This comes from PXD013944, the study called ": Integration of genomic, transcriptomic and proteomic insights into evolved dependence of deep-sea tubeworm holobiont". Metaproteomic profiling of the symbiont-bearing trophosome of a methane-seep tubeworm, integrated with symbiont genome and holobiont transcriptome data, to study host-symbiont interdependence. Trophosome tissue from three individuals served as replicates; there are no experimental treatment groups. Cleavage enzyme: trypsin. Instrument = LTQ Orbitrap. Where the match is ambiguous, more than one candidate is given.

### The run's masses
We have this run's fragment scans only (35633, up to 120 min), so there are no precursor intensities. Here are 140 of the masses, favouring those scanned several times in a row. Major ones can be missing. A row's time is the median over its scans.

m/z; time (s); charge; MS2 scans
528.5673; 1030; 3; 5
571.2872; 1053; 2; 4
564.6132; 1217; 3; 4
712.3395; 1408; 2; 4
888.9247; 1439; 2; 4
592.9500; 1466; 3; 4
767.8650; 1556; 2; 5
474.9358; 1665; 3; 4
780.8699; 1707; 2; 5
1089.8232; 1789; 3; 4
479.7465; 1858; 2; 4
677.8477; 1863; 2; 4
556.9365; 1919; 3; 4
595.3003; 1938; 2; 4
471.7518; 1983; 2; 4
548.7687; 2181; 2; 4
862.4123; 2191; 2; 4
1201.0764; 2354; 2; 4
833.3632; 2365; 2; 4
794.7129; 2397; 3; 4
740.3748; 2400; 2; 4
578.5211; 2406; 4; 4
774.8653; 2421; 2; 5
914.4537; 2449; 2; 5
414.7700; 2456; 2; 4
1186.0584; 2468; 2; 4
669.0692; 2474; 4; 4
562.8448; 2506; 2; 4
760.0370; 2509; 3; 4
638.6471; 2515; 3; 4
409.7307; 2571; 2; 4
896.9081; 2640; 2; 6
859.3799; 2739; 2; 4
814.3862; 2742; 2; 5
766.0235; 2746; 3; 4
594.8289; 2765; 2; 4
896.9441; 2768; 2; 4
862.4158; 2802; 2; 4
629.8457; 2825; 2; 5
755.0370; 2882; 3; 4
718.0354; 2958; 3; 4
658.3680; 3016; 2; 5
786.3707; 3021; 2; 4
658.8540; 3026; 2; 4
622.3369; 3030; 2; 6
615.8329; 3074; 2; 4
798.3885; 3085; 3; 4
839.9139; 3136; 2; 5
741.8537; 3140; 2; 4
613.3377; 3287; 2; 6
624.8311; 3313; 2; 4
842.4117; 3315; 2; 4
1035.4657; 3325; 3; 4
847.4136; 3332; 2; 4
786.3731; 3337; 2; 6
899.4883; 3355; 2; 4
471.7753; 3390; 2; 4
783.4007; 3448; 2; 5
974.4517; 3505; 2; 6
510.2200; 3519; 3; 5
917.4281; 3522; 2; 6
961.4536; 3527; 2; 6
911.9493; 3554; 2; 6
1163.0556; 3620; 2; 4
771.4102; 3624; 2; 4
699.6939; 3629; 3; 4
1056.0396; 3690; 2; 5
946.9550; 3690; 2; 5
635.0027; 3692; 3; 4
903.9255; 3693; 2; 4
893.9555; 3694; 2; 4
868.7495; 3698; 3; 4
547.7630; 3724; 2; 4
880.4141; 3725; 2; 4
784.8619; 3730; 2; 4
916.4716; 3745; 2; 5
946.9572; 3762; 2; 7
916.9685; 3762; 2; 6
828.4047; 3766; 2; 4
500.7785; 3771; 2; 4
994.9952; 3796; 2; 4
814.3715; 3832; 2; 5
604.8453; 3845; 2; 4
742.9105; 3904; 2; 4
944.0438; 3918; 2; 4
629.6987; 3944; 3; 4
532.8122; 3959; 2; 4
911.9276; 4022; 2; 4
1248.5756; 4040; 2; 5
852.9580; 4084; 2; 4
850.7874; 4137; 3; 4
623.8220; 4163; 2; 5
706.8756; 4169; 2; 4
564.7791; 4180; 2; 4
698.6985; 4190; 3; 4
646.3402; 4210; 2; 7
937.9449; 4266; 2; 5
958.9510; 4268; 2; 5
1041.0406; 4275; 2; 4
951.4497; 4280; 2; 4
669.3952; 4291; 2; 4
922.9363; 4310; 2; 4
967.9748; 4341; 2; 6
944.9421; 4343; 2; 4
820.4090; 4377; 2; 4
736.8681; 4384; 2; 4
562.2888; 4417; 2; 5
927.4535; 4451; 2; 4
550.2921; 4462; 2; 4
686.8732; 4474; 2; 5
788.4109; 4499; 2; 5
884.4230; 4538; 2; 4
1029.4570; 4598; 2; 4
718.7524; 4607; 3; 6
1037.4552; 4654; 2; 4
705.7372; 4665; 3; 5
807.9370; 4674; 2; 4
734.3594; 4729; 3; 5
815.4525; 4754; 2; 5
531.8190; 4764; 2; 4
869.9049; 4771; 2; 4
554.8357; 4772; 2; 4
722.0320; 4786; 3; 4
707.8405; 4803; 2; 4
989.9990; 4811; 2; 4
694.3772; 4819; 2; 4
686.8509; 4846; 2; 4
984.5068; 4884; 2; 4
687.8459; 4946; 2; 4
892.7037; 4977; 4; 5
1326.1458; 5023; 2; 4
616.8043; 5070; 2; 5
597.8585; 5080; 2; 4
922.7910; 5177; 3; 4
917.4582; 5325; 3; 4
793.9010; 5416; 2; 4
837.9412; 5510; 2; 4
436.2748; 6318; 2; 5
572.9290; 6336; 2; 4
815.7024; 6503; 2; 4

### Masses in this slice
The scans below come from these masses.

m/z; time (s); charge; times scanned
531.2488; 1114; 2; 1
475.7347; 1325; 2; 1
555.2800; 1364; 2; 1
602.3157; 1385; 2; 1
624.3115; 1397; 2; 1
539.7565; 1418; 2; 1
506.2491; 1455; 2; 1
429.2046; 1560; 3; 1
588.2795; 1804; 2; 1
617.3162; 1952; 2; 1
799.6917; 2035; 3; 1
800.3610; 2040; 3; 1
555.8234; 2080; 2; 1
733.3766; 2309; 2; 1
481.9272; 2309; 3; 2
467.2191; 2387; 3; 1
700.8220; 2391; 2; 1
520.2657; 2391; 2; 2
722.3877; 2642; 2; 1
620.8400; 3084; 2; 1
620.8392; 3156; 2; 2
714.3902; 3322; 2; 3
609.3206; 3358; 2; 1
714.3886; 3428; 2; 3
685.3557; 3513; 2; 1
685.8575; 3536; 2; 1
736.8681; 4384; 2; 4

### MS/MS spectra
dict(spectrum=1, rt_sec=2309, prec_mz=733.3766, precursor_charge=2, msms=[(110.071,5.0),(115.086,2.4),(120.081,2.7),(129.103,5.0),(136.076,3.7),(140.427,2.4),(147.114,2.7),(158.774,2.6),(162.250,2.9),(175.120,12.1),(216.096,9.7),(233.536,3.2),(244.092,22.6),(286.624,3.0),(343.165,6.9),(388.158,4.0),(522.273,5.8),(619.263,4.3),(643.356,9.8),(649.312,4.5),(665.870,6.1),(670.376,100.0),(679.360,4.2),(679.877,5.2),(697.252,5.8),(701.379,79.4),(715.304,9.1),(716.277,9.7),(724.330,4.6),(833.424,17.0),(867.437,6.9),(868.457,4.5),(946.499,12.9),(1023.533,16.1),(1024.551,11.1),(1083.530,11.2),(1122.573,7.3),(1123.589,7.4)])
Top hit: unknown

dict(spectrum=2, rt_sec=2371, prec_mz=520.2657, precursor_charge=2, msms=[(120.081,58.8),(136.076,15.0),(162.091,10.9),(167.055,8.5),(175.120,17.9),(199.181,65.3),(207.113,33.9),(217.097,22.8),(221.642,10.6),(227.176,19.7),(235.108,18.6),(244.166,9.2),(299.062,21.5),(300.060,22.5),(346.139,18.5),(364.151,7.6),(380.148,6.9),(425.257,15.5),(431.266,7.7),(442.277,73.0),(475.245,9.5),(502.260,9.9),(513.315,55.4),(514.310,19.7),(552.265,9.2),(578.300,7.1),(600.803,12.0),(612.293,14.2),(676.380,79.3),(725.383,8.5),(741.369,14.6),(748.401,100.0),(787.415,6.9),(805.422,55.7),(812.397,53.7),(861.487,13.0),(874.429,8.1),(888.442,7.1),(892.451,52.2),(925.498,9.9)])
Top hit: FSEYAPLGR (0.99)
Fragment assignments:
120.081 Imm-F
136.076 Imm-Y
175.120 y1
207.113 a2
217.097 b2-H2O
221.642 y4²⁺
235.108 b2
346.139 b3-H2O
364.151 b3
380.148 int(SEY)
442.277 y4
513.315 y5
676.380 y6
787.415 y7-H2O
805.422 y7
892.451 y8

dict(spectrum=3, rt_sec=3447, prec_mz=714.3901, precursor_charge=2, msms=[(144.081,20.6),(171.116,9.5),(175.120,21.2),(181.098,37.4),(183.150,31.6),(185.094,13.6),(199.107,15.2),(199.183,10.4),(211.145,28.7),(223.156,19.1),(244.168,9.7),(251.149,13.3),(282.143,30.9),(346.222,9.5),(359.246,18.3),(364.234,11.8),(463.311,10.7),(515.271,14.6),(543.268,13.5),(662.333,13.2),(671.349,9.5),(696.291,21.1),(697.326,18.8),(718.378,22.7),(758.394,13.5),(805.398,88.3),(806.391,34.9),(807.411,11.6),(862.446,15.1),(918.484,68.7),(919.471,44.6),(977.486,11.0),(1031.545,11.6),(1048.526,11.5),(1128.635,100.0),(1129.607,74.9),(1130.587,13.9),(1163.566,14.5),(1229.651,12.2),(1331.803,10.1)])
Top hit: PTTPIISGGMNALR (0.99)
Fragment assignments:
171.116 a2
175.120 y1
181.098 b2-H2O
183.150 int(PI-CO)
199.107 b2
211.145 int(PI)
282.143 b3-H2O
359.246 y3
718.378 y7
805.398 y8
918.484 y9
1128.635 y11
1229.651 y12

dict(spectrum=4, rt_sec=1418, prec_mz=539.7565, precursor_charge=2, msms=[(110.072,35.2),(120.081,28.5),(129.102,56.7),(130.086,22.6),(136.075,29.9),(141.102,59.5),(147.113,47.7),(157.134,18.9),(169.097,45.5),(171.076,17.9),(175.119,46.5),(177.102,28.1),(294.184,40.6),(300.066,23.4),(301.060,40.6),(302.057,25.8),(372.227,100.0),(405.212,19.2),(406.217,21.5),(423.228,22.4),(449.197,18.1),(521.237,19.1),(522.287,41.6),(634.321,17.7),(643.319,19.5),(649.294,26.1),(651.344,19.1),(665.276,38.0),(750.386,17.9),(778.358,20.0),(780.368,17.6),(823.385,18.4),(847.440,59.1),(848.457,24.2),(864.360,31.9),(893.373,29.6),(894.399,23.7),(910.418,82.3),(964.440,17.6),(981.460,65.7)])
Top hit: PASGDEVEFK (0.99)
Fragment assignments:
120.081 Imm-F
129.102 y1-H2O
130.086 y1-NH3
141.102 a2
147.113 y1
169.097 b2
294.184 y2
405.212 y3-H2O
423.228 y3
522.287 y4
651.344 y5
823.385 y7
893.373 y8-NH3
910.418 y8
964.440 y9-NH3
981.460 y9

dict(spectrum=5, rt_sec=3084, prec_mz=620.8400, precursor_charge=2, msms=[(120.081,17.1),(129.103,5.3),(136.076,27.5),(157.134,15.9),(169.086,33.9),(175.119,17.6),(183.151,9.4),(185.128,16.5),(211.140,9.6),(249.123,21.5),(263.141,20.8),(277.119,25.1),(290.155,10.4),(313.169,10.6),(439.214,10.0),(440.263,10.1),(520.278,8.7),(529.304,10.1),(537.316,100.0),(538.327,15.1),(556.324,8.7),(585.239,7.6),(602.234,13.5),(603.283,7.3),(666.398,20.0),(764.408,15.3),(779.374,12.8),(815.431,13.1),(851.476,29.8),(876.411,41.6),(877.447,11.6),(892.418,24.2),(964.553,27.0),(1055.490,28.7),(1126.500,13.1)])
Top hit: FELSNIPPAPR (0.99)
Fragment assignments:
120.081 Imm-F
175.119 y1
249.123 a2
277.119 b2
440.263 y4
537.316 y5
851.476 y8
964.553 y9

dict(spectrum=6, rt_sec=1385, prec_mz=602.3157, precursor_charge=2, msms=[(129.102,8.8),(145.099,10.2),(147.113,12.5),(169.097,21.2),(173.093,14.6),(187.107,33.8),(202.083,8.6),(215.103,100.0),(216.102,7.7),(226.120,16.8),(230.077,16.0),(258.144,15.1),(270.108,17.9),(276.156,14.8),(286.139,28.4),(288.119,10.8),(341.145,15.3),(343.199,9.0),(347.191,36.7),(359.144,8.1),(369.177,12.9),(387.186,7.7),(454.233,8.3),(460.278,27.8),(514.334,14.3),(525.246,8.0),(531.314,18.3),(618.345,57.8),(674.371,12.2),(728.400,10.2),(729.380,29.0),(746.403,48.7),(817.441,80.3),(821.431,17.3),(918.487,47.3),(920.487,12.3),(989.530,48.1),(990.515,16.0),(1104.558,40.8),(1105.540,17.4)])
Top hit: VDATAQSALAEK (0.99)
Fragment assignments:
129.102 y1-H2O
145.099 int(AT-CO)
147.113 y1
173.093 int(AT)
187.107 a2
215.103 b2
258.144 a3
270.108 int(DAT-H2O)
276.156 y2
286.139 b3
288.119 int(DAT)
343.199 int(SALA)
347.191 y3
369.177 b4-H2O
387.186 b4
460.278 y4
531.314 y5
618.345 y6
728.400 y7-H2O
729.380 y7-NH3
746.403 y7
817.441 y8
918.487 y9
989.530 y10
1104.558 y11

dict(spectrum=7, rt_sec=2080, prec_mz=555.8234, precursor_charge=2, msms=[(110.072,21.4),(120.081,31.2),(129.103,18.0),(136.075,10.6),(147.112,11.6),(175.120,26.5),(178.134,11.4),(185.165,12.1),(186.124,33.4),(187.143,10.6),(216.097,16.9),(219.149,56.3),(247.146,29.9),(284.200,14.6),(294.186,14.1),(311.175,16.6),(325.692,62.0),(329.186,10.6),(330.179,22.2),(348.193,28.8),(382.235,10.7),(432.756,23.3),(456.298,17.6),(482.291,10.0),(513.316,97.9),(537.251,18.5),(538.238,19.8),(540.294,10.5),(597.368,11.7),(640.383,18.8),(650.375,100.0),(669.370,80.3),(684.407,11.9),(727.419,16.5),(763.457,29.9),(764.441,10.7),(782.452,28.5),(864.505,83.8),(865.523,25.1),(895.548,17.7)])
Top hit: FVTLHGPLAR (0.90)
Fragment assignments:
110.072 Imm-H
120.081 Imm-F
175.120 y1
219.149 a2
247.146 b2
325.692 y6²⁺
330.179 b3-H2O
348.193 b3
382.235 y7²⁺
432.756 y8²⁺
456.298 y4
482.291 y9²⁺
513.316 y5
650.375 y6
763.457 y7
864.505 y8

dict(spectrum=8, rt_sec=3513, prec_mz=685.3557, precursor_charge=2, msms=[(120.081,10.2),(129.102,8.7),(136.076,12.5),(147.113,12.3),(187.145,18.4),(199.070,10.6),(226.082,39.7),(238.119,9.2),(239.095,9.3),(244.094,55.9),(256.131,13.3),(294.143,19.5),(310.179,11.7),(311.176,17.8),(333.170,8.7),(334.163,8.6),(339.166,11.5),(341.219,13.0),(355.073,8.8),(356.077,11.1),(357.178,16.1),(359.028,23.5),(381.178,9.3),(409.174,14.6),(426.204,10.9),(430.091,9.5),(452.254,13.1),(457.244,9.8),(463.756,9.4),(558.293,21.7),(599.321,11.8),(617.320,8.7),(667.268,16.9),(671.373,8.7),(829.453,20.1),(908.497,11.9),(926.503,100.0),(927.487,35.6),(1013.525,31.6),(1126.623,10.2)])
Top hit: ENLSPGTLTFYK (0.99)
Fragment assignments:
120.081 Imm-F
129.102 y1-H2O
136.076 Imm-Y
147.113 y1
226.082 b2-H2O
238.119 int(PGT-H2O)
244.094 b2
256.131 int(PGT)
310.179 y2
339.166 b3-H2O
357.178 b3
426.204 b4-H2O
457.244 y3
463.756 y8²⁺
558.293 y4
671.373 y5
829.453 y7
908.497 y8-H2O
926.503 y8
1013.525 y9
1126.623 y10

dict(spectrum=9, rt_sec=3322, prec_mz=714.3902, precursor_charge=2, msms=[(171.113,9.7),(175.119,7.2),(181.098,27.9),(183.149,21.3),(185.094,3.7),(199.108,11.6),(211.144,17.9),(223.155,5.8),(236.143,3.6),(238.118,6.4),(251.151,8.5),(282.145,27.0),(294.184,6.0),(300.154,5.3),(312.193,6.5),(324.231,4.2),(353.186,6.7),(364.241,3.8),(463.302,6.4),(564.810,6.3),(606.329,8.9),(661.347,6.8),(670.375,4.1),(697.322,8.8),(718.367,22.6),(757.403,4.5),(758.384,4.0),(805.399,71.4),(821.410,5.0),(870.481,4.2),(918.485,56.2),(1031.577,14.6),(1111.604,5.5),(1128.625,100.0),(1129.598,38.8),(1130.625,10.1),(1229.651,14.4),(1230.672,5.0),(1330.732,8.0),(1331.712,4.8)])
Same precursor as scan 3, but 2 min earlier. Recurring here: that scan's b2, y1, y7, y8, y9, y11 and y12.
Top hit: PTTPIISGGMNALR (0.99)
Fragment assignments:
171.113 a2
175.119 y1
181.098 b2-H2O
183.149 int(PI-CO)
199.108 b2
211.144 int(PI)
282.145 b3-H2O
294.184 int(TPI-H2O)
300.154 b3
312.193 int(TPI)
324.231 int(PII)
564.810 y11²⁺
606.329 y12-H2O²⁺
661.347 y6
718.367 y7
805.399 y8
918.485 y9
1031.577 y10
1111.604 y11-NH3
1128.625 y11
1229.651 y12
1330.732 y13

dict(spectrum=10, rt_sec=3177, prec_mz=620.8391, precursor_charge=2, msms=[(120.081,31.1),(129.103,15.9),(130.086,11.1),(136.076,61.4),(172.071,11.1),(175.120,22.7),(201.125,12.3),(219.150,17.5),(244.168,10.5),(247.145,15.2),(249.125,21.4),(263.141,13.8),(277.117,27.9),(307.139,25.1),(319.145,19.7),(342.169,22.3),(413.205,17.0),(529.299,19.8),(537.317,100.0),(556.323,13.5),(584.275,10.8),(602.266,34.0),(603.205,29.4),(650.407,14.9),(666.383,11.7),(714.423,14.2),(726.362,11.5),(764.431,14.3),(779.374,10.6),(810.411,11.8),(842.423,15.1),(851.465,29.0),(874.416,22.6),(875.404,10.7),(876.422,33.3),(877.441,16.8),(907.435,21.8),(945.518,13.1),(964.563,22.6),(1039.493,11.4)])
Same precursor as scan 5, but 2 min later. The peaks in common include scan 5's b2, y1, y5, y8 and y9.
Top hit: FELSNIPPAPR (0.99)
Fragment assignments:
120.081 Imm-F
175.120 y1
249.125 a2
277.117 b2
537.317 y5
650.407 y6
764.431 y7
851.465 y8
964.563 y9

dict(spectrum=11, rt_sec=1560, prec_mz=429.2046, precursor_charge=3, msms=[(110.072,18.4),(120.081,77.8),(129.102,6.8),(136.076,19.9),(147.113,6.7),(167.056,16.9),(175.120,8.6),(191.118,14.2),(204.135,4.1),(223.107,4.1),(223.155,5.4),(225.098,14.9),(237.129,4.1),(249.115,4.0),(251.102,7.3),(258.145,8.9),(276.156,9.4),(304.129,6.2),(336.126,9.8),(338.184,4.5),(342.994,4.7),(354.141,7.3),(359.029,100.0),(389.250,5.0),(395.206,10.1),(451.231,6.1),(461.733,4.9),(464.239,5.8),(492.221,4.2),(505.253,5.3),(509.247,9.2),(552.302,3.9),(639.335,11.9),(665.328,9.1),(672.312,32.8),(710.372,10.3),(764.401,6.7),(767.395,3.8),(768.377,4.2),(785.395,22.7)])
Top hit: FESHIYNGYR (0.99)
Fragment assignments:
110.072 Imm-H
120.081 Imm-F
136.076 Imm-Y
175.120 y1
225.098 int(SH)
338.184 y2
354.141 int(ESH)
395.206 y3
461.733 y7²⁺
492.221 y4-NH3
505.253 y8²⁺
509.247 y4
672.312 y5
768.377 y6-NH3
785.395 y6

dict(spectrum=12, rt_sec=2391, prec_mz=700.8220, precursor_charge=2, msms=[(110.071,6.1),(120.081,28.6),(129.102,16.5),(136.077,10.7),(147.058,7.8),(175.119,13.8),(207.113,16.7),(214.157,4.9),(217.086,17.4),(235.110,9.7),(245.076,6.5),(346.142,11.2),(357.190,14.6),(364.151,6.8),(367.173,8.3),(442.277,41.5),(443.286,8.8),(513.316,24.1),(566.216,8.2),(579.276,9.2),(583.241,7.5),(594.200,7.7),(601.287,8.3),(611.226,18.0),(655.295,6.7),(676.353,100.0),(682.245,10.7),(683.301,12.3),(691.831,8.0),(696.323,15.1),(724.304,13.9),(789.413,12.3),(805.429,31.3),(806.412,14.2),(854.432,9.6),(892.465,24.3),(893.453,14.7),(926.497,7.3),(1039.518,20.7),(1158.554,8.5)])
Top hit: WGDDHIPGSPYR selected as M+1 (0.50) / anything else (0.50)
Fragment assignments:
110.071 Imm-H
136.077 Imm-Y
175.119 y1
611.226 b5
676.353 y6
724.304 b6
789.413 y7
926.497 y8

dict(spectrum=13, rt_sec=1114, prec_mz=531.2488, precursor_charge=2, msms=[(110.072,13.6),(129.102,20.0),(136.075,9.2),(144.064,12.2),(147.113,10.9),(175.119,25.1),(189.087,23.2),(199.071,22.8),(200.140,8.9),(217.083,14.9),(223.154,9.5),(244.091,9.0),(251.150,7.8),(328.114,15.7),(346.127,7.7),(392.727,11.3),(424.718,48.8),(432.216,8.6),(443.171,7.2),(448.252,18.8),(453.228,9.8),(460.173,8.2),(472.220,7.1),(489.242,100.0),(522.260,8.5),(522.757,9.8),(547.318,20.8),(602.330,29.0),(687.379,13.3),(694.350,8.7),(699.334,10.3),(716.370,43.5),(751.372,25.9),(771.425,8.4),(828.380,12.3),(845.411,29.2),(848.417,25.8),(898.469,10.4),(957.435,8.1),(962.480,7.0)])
Top hit: DTENIGQER (0.99)
Fragment assignments:
175.119 y1
189.087 a2
199.071 b2-H2O
217.083 b2
244.091 int(EN)
328.114 b3-H2O
346.127 b3
432.216 y3
460.173 b4
472.220 y4-NH3
489.242 y4
602.330 y5
699.334 y6-NH3
716.370 y6
828.380 y7-NH3
845.411 y7

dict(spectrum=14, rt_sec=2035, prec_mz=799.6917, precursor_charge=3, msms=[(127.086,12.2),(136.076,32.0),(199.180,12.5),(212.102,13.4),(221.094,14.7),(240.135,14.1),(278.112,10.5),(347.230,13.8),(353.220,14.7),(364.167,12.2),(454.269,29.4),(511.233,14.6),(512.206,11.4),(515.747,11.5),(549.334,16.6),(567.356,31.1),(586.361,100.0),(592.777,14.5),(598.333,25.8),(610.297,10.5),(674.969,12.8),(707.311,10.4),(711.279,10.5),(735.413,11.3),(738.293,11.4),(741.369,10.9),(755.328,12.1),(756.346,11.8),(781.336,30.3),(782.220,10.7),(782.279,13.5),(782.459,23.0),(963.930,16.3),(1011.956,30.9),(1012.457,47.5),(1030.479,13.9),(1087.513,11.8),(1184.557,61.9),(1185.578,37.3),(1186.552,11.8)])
Top hit: YGGPPPDSDAQQPGPGHEVFC[+57.0215]GK (0.90)
Fragment assignments:
136.076 Imm-Y
212.102 int(GGP)
221.094 b2
278.112 b3
364.167 y3
511.233 y4
515.747 y9²⁺
592.777 y11²⁺
610.297 y5
756.346 y14²⁺
1011.956 y19²⁺
1012.457 y9-H2O
1030.479 y9
1087.513 y10
1184.557 y11

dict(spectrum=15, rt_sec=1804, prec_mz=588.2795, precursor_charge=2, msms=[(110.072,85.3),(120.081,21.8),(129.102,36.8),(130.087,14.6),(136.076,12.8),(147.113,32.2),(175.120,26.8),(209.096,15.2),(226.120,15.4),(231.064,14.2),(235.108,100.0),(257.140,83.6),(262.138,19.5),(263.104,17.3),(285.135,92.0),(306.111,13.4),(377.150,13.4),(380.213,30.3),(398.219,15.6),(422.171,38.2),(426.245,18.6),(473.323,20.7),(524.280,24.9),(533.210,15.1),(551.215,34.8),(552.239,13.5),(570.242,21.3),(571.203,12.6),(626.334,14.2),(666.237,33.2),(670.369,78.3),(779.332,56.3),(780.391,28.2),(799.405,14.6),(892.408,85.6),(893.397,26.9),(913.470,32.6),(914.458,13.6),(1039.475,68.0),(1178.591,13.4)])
Top hit: DFNEPFHAAK (0.99)
Fragment assignments:
110.072 Imm-H
120.081 Imm-F
129.102 y1-H2O
130.087 y1-NH3
147.113 y1
235.108 a2
263.104 b2
377.150 b3
426.245 y4
670.369 y6
799.405 y7
913.470 y8

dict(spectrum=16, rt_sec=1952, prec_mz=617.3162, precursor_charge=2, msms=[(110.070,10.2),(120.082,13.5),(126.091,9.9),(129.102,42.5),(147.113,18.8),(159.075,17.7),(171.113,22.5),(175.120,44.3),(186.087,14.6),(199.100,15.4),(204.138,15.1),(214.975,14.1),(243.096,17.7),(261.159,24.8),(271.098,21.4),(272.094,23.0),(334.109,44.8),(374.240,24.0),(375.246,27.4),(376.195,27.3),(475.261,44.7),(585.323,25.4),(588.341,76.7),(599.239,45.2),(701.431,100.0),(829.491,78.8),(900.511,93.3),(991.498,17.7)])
Top hit: DAM[+15.9949]AQILVNSR (0.99)
Fragment assignments:
159.075 a2
175.120 y1
334.109 b3
376.195 y3
475.261 y4
588.341 y5
701.431 y6
829.491 y7
900.511 y8

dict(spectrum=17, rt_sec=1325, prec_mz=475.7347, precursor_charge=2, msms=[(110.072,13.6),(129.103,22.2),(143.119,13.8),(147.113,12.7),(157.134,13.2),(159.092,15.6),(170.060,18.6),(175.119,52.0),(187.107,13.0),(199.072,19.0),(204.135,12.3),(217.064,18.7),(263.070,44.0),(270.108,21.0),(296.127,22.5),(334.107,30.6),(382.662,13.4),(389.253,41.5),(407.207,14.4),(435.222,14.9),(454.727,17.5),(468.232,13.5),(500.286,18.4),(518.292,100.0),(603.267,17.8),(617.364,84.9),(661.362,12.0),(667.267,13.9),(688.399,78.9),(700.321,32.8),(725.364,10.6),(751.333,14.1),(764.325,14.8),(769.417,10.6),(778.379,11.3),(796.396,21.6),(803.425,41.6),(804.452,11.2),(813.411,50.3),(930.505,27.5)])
Top hit: M[+15.9949]DAVETLR (0.99)
Fragment assignments:
175.119 y1
199.072 b2-CH4SO
263.070 b2
270.108 b3-CH4SO
334.107 b3
389.253 y3
500.286 y4-H2O
518.292 y4
617.364 y5
688.399 y6
803.425 y7

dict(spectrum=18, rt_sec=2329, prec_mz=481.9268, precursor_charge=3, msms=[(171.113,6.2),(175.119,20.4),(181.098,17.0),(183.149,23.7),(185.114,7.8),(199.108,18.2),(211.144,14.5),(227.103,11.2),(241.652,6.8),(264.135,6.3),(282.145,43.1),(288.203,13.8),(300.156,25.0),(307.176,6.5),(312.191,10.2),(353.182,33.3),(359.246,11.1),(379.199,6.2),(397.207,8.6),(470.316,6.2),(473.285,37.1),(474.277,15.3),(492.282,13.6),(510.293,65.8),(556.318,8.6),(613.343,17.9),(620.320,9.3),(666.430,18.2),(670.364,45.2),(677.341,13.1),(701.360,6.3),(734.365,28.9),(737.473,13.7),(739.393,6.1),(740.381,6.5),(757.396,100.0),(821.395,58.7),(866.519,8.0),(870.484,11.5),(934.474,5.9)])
Against scan 9, this peptide measures about 15.99 Da heavier. The peaks in common include that scan's b2, b3 and y1. Shifted by that mass: that scan's y6 to 677.341, y7 to 734.365, y8 to 821.395, y9 to 934.474.
Top hit: PTTPIISGGM[+15.9949]NALR (0.99)
Fragment assignments:
171.113 a2
175.119 y1
181.098 b2-H2O
183.149 int(PI-CO)
199.108 b2
211.144 int(PI)
282.145 b3-H2O
288.203 y2
300.156 b3
312.191 int(TPI)
379.199 b4-H2O
397.207 b4
473.285 y4
492.282 b5-H2O
510.293 b5
556.318 y5-CH4SO
613.343 y6-CH4SO
620.320 y5
670.364 y7-CH4SO
677.341 y6
734.365 y7
757.396 y8-CH4SO
821.395 y8
870.484 y9-CH4SO
934.474 y9

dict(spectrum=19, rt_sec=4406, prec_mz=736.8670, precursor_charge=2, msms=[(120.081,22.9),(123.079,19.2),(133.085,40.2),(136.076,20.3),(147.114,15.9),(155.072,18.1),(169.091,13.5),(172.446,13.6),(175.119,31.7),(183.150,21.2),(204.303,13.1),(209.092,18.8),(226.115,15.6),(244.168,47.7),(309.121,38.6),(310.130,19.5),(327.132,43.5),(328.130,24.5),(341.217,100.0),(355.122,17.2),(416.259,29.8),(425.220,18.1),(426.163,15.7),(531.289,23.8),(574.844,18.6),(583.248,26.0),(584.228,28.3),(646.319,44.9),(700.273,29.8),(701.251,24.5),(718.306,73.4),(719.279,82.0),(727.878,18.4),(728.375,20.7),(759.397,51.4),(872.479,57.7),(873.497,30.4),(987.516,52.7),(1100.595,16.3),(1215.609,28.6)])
Top hit: QEDLDLLN[+0.9840]DVAAR (0.99)
Fragment assignments:
175.119 y1
355.122 b3-H2O
416.259 y4
531.289 y5
584.228 b5-NH3
646.319 y6
759.397 y7
872.479 y8
987.516 y9
1100.595 y10
1215.609 y11

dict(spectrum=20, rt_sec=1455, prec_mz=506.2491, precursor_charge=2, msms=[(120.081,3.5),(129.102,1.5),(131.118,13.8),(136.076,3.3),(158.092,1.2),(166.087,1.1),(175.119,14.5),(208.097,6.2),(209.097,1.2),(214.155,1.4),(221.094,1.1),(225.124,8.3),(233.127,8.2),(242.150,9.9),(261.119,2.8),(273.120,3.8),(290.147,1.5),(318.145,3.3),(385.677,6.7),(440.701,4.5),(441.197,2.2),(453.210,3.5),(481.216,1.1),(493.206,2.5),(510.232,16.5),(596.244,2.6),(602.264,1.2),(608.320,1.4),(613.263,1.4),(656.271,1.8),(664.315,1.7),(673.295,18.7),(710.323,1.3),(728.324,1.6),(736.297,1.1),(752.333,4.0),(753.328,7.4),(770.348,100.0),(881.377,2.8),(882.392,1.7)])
Top hit: IQPYGYDR (0.99)
Fragment assignments:
136.076 Imm-Y
158.092 y1-NH3
175.119 y1
214.155 a2
221.094 int(YG)
225.124 b2-NH3
242.150 b2
273.120 y2-NH3
290.147 y2
318.145 int(PYG)
385.677 y6²⁺
440.701 y7-H2O²⁺
441.197 y7-NH3²⁺
453.210 y3
493.206 y4-NH3
510.232 y4
656.271 y5-NH3
673.295 y5
752.333 y6-H2O
753.328 y6-NH3
770.348 y6
881.377 y7-NH3

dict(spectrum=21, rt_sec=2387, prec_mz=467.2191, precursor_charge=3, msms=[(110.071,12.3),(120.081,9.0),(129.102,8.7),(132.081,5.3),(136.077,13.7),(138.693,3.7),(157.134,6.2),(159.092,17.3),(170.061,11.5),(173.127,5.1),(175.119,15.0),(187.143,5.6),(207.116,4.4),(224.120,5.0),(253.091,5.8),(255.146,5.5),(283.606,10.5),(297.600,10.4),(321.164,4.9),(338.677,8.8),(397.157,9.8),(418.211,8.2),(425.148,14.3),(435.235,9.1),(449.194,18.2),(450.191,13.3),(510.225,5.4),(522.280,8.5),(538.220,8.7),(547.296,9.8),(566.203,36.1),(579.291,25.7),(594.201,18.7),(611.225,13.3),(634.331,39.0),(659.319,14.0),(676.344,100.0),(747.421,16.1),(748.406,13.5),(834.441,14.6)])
Top hit: WGDDHIPGSPYR (0.90)
Fragment assignments:
110.071 Imm-H
136.077 Imm-Y
159.092 Imm-W
175.119 y1
338.677 y6²⁺
418.211 y3-NH3
435.235 y3
579.291 y5
611.225 b5
659.319 y6-NH3
676.344 y6

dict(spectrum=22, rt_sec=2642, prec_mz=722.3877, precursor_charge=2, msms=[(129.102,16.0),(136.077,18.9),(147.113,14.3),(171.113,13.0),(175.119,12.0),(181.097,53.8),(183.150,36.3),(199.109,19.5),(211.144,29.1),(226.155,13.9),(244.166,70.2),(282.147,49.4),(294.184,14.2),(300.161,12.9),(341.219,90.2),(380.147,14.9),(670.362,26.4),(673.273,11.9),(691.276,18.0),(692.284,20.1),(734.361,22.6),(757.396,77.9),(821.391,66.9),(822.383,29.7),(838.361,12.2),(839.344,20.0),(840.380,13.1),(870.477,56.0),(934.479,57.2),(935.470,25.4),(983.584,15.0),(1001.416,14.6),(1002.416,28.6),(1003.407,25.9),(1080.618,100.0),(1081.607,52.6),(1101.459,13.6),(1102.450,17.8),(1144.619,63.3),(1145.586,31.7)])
The same neutral mass as scan 18, in a different charge state, but 5 min later. Recurring here: scan 18's b2, b3, y1, y7, y8 and y9.
Top hit: PTTPIISGGM[+15.9949]NALR (0.90)
Fragment assignments:
171.113 a2
175.119 y1
181.097 b2-H2O
199.109 b2
282.147 b3-H2O
300.161 b3
670.362 y7-CH4SO
734.361 y7
757.396 y8-CH4SO
821.391 y8
870.477 y9-CH4SO
934.479 y9
1080.618 y11-CH4SO
1144.619 y11

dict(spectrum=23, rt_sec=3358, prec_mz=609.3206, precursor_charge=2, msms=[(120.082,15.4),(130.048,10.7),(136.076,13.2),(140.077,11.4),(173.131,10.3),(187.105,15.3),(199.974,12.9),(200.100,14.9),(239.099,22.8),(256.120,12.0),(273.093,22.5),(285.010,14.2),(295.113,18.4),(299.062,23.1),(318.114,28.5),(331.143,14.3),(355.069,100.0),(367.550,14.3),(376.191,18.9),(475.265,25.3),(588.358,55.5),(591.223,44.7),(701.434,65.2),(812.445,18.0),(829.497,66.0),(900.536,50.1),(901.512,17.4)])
Compared with scan 16, this peptide measures about 15.99 Da lighter. Recurring here: scan 16's y3, y4, y6 and y7. Shifted by that mass: scan 16's b3 to 318.114.
Top hit: DAMAQILVNSR (0.99)
Fragment assignments:
318.114 b3
331.143 int(MAQ)
376.191 y3
475.265 y4
588.358 y5
701.434 y6
829.497 y7
900.536 y8

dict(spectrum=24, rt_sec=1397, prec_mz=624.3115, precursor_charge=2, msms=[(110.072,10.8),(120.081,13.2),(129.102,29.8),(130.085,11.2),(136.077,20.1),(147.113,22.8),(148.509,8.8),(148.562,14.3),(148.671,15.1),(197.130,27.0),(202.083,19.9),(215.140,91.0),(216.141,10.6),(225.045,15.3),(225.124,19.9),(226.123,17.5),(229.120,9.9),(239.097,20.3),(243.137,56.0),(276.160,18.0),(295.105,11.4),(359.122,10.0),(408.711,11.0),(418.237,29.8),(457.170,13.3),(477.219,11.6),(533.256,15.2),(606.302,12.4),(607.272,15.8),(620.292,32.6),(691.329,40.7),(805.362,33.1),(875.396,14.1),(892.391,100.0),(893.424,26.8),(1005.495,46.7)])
Top hit: ELISNASDAAEK (0.99)
Fragment assignments:
129.102 y1-H2O
130.085 y1-NH3
147.113 y1
202.083 int(SN)
215.140 a2
216.141 a2 13C
225.124 b2-H2O
243.137 b2
276.160 y2
418.237 y4
533.256 y5
620.292 y6
691.329 y7
805.362 y8
875.396 y9-NH3
892.391 y9
1005.495 y10

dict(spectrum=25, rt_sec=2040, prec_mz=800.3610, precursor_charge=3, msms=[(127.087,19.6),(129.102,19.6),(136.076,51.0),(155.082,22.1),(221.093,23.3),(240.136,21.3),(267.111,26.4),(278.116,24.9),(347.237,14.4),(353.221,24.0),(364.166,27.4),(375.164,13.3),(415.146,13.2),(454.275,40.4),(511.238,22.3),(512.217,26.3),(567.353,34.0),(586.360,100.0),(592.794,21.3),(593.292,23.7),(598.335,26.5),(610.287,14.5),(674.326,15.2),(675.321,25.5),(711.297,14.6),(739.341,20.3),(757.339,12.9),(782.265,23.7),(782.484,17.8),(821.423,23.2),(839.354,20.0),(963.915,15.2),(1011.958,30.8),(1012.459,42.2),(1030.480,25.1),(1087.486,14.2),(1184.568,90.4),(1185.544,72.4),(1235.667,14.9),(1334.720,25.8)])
Top hit: YGGPPPDSDAQQPGPGHEVFC[+57.0215]GK selected as M+2 (0.85) / anything else (0.15)
Fragment assignments:
129.102 y1-H2O
136.076 Imm-Y
221.093 b2
278.116 b3
364.166 y3
375.164 b4
415.146 int(PDSD)
511.238 y4
739.341 y6
1011.958 y19²⁺
1012.459 y9-H2O
1030.480 y9
1087.486 y10
1184.568 y11

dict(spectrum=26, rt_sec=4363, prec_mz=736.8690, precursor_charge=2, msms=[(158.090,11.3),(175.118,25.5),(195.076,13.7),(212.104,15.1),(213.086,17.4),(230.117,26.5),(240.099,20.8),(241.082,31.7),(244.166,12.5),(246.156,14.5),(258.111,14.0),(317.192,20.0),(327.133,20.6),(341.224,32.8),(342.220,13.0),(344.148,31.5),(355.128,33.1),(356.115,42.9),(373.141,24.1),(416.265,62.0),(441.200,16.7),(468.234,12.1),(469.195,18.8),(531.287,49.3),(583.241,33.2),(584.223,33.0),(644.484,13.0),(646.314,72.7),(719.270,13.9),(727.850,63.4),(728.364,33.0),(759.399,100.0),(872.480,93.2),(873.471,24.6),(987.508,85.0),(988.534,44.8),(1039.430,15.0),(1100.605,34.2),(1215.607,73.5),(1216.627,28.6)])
The same precursor as scan 19. Shared peaks include that scan's y4, y5, y6, y7, y8, y9, y10 and y11.
Top hit: QEDLDLLN[+0.9840]DVAAR (0.99)
Fragment assignments:
158.090 y1-NH3
175.118 y1
230.117 a2
240.099 b2-H2O
241.082 b2-NH3
246.156 y2
258.111 b2
317.192 y3
355.128 b3-H2O
373.141 b3
416.265 y4
469.195 b4-NH3
531.287 y5
583.241 b5-H2O
584.223 b5-NH3
646.314 y6
727.850 precursor-H2O²⁺
759.399 y7
872.480 y8
987.508 y9
1100.605 y10
1215.607 y11

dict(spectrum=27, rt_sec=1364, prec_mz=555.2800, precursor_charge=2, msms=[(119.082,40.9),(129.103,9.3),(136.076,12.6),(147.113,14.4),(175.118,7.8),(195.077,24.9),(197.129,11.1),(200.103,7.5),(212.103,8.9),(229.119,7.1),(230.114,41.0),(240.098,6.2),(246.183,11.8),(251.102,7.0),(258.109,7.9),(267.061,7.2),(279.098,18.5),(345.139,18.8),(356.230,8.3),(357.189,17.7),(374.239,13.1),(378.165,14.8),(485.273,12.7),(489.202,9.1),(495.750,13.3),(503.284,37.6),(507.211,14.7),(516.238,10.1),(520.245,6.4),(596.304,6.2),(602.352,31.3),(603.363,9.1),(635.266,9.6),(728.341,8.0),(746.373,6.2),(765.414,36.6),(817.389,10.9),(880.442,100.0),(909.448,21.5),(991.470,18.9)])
Top hit: TQDYVEQVK (0.99)
Fragment assignments:
129.103 y1-H2O
136.076 Imm-Y
147.113 y1
212.103 b2-H2O
229.119 int(VE)
230.114 b2
240.098 int(EQ-H2O)
246.183 y2
251.102 int(DY-CO)
258.109 int(EQ)
279.098 int(DY)
345.139 b3
356.230 y3-H2O
374.239 y3
378.165 int(DYV)
485.273 y4-H2O
495.750 y8-H2O²⁺
503.284 y4
507.211 int(DYVE)
520.245 int(YVEQ)
602.352 y5
765.414 y6
880.442 y7
991.470 y8-NH3

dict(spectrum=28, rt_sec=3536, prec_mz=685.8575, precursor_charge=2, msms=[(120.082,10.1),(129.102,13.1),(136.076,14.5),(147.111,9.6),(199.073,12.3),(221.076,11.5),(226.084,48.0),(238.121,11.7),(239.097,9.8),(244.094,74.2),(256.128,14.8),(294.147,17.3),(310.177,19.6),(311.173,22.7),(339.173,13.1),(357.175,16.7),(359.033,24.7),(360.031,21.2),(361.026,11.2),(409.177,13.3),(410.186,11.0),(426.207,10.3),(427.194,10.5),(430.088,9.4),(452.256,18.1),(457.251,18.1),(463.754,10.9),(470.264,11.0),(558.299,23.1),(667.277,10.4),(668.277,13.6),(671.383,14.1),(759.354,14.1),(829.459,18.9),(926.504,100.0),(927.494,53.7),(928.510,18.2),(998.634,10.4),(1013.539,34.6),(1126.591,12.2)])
Top hit: ENLSPGTLTFYK selected as M+1 (0.99)
Fragment assignments:
120.082 Imm-F
129.102 y1-H2O
136.076 Imm-Y
147.111 y1
226.084 b2-H2O
238.121 int(PGT-H2O)
244.094 b2
256.128 int(PGT)
310.177 y2
339.173 b3-H2O
357.175 b3
426.207 b4-H2O
457.251 y3
463.754 y8²⁺
470.264 int(PGTLT)
558.299 y4
671.383 y5
829.459 y7
926.504 y8
1013.539 y9

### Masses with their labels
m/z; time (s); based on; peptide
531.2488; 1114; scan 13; DTENIGQER
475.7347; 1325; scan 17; M[+15.9949]DAVETLR
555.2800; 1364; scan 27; TQDYVEQVK
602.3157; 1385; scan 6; VDATAQSALAEK
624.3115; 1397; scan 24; ELISNASDAAEK
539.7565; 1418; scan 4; PASGDEVEFK
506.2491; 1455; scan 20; IQPYGYDR
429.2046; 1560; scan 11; FESHIYNGYR
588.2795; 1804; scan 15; DFNEPFHAAK
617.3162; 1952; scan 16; DAM[+15.9949]AQILVNSR
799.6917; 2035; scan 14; YGGPPPDSDAQQPGPGHEVFC[+57.0215]GK
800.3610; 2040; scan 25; YGGPPPDSDAQQPGPGHEVFC[+57.0215]GK selected as M+2
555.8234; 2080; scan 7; FVTLHGPLAR
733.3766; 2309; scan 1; unassigned
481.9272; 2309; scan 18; PTTPIISGGM[+15.9949]NALR
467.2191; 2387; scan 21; WGDDHIPGSPYR
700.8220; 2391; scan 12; WGDDHIPGSPYR selected as M+1 (uncertain)
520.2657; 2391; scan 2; FSEYAPLGR
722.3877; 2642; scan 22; PTTPIISGGM[+15.9949]NALR
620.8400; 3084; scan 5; FELSNIPPAPR
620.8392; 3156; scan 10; FELSNIPPAPR
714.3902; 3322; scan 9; PTTPIISGGMNALR
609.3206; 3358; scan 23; DAMAQILVNSR
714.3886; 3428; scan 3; PTTPIISGGMNALR
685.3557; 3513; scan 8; ENLSPGTLTFYK
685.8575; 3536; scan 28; ENLSPGTLTFYK selected as M+1
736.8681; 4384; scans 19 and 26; QEDLDLLN[+0.9840]DVAAR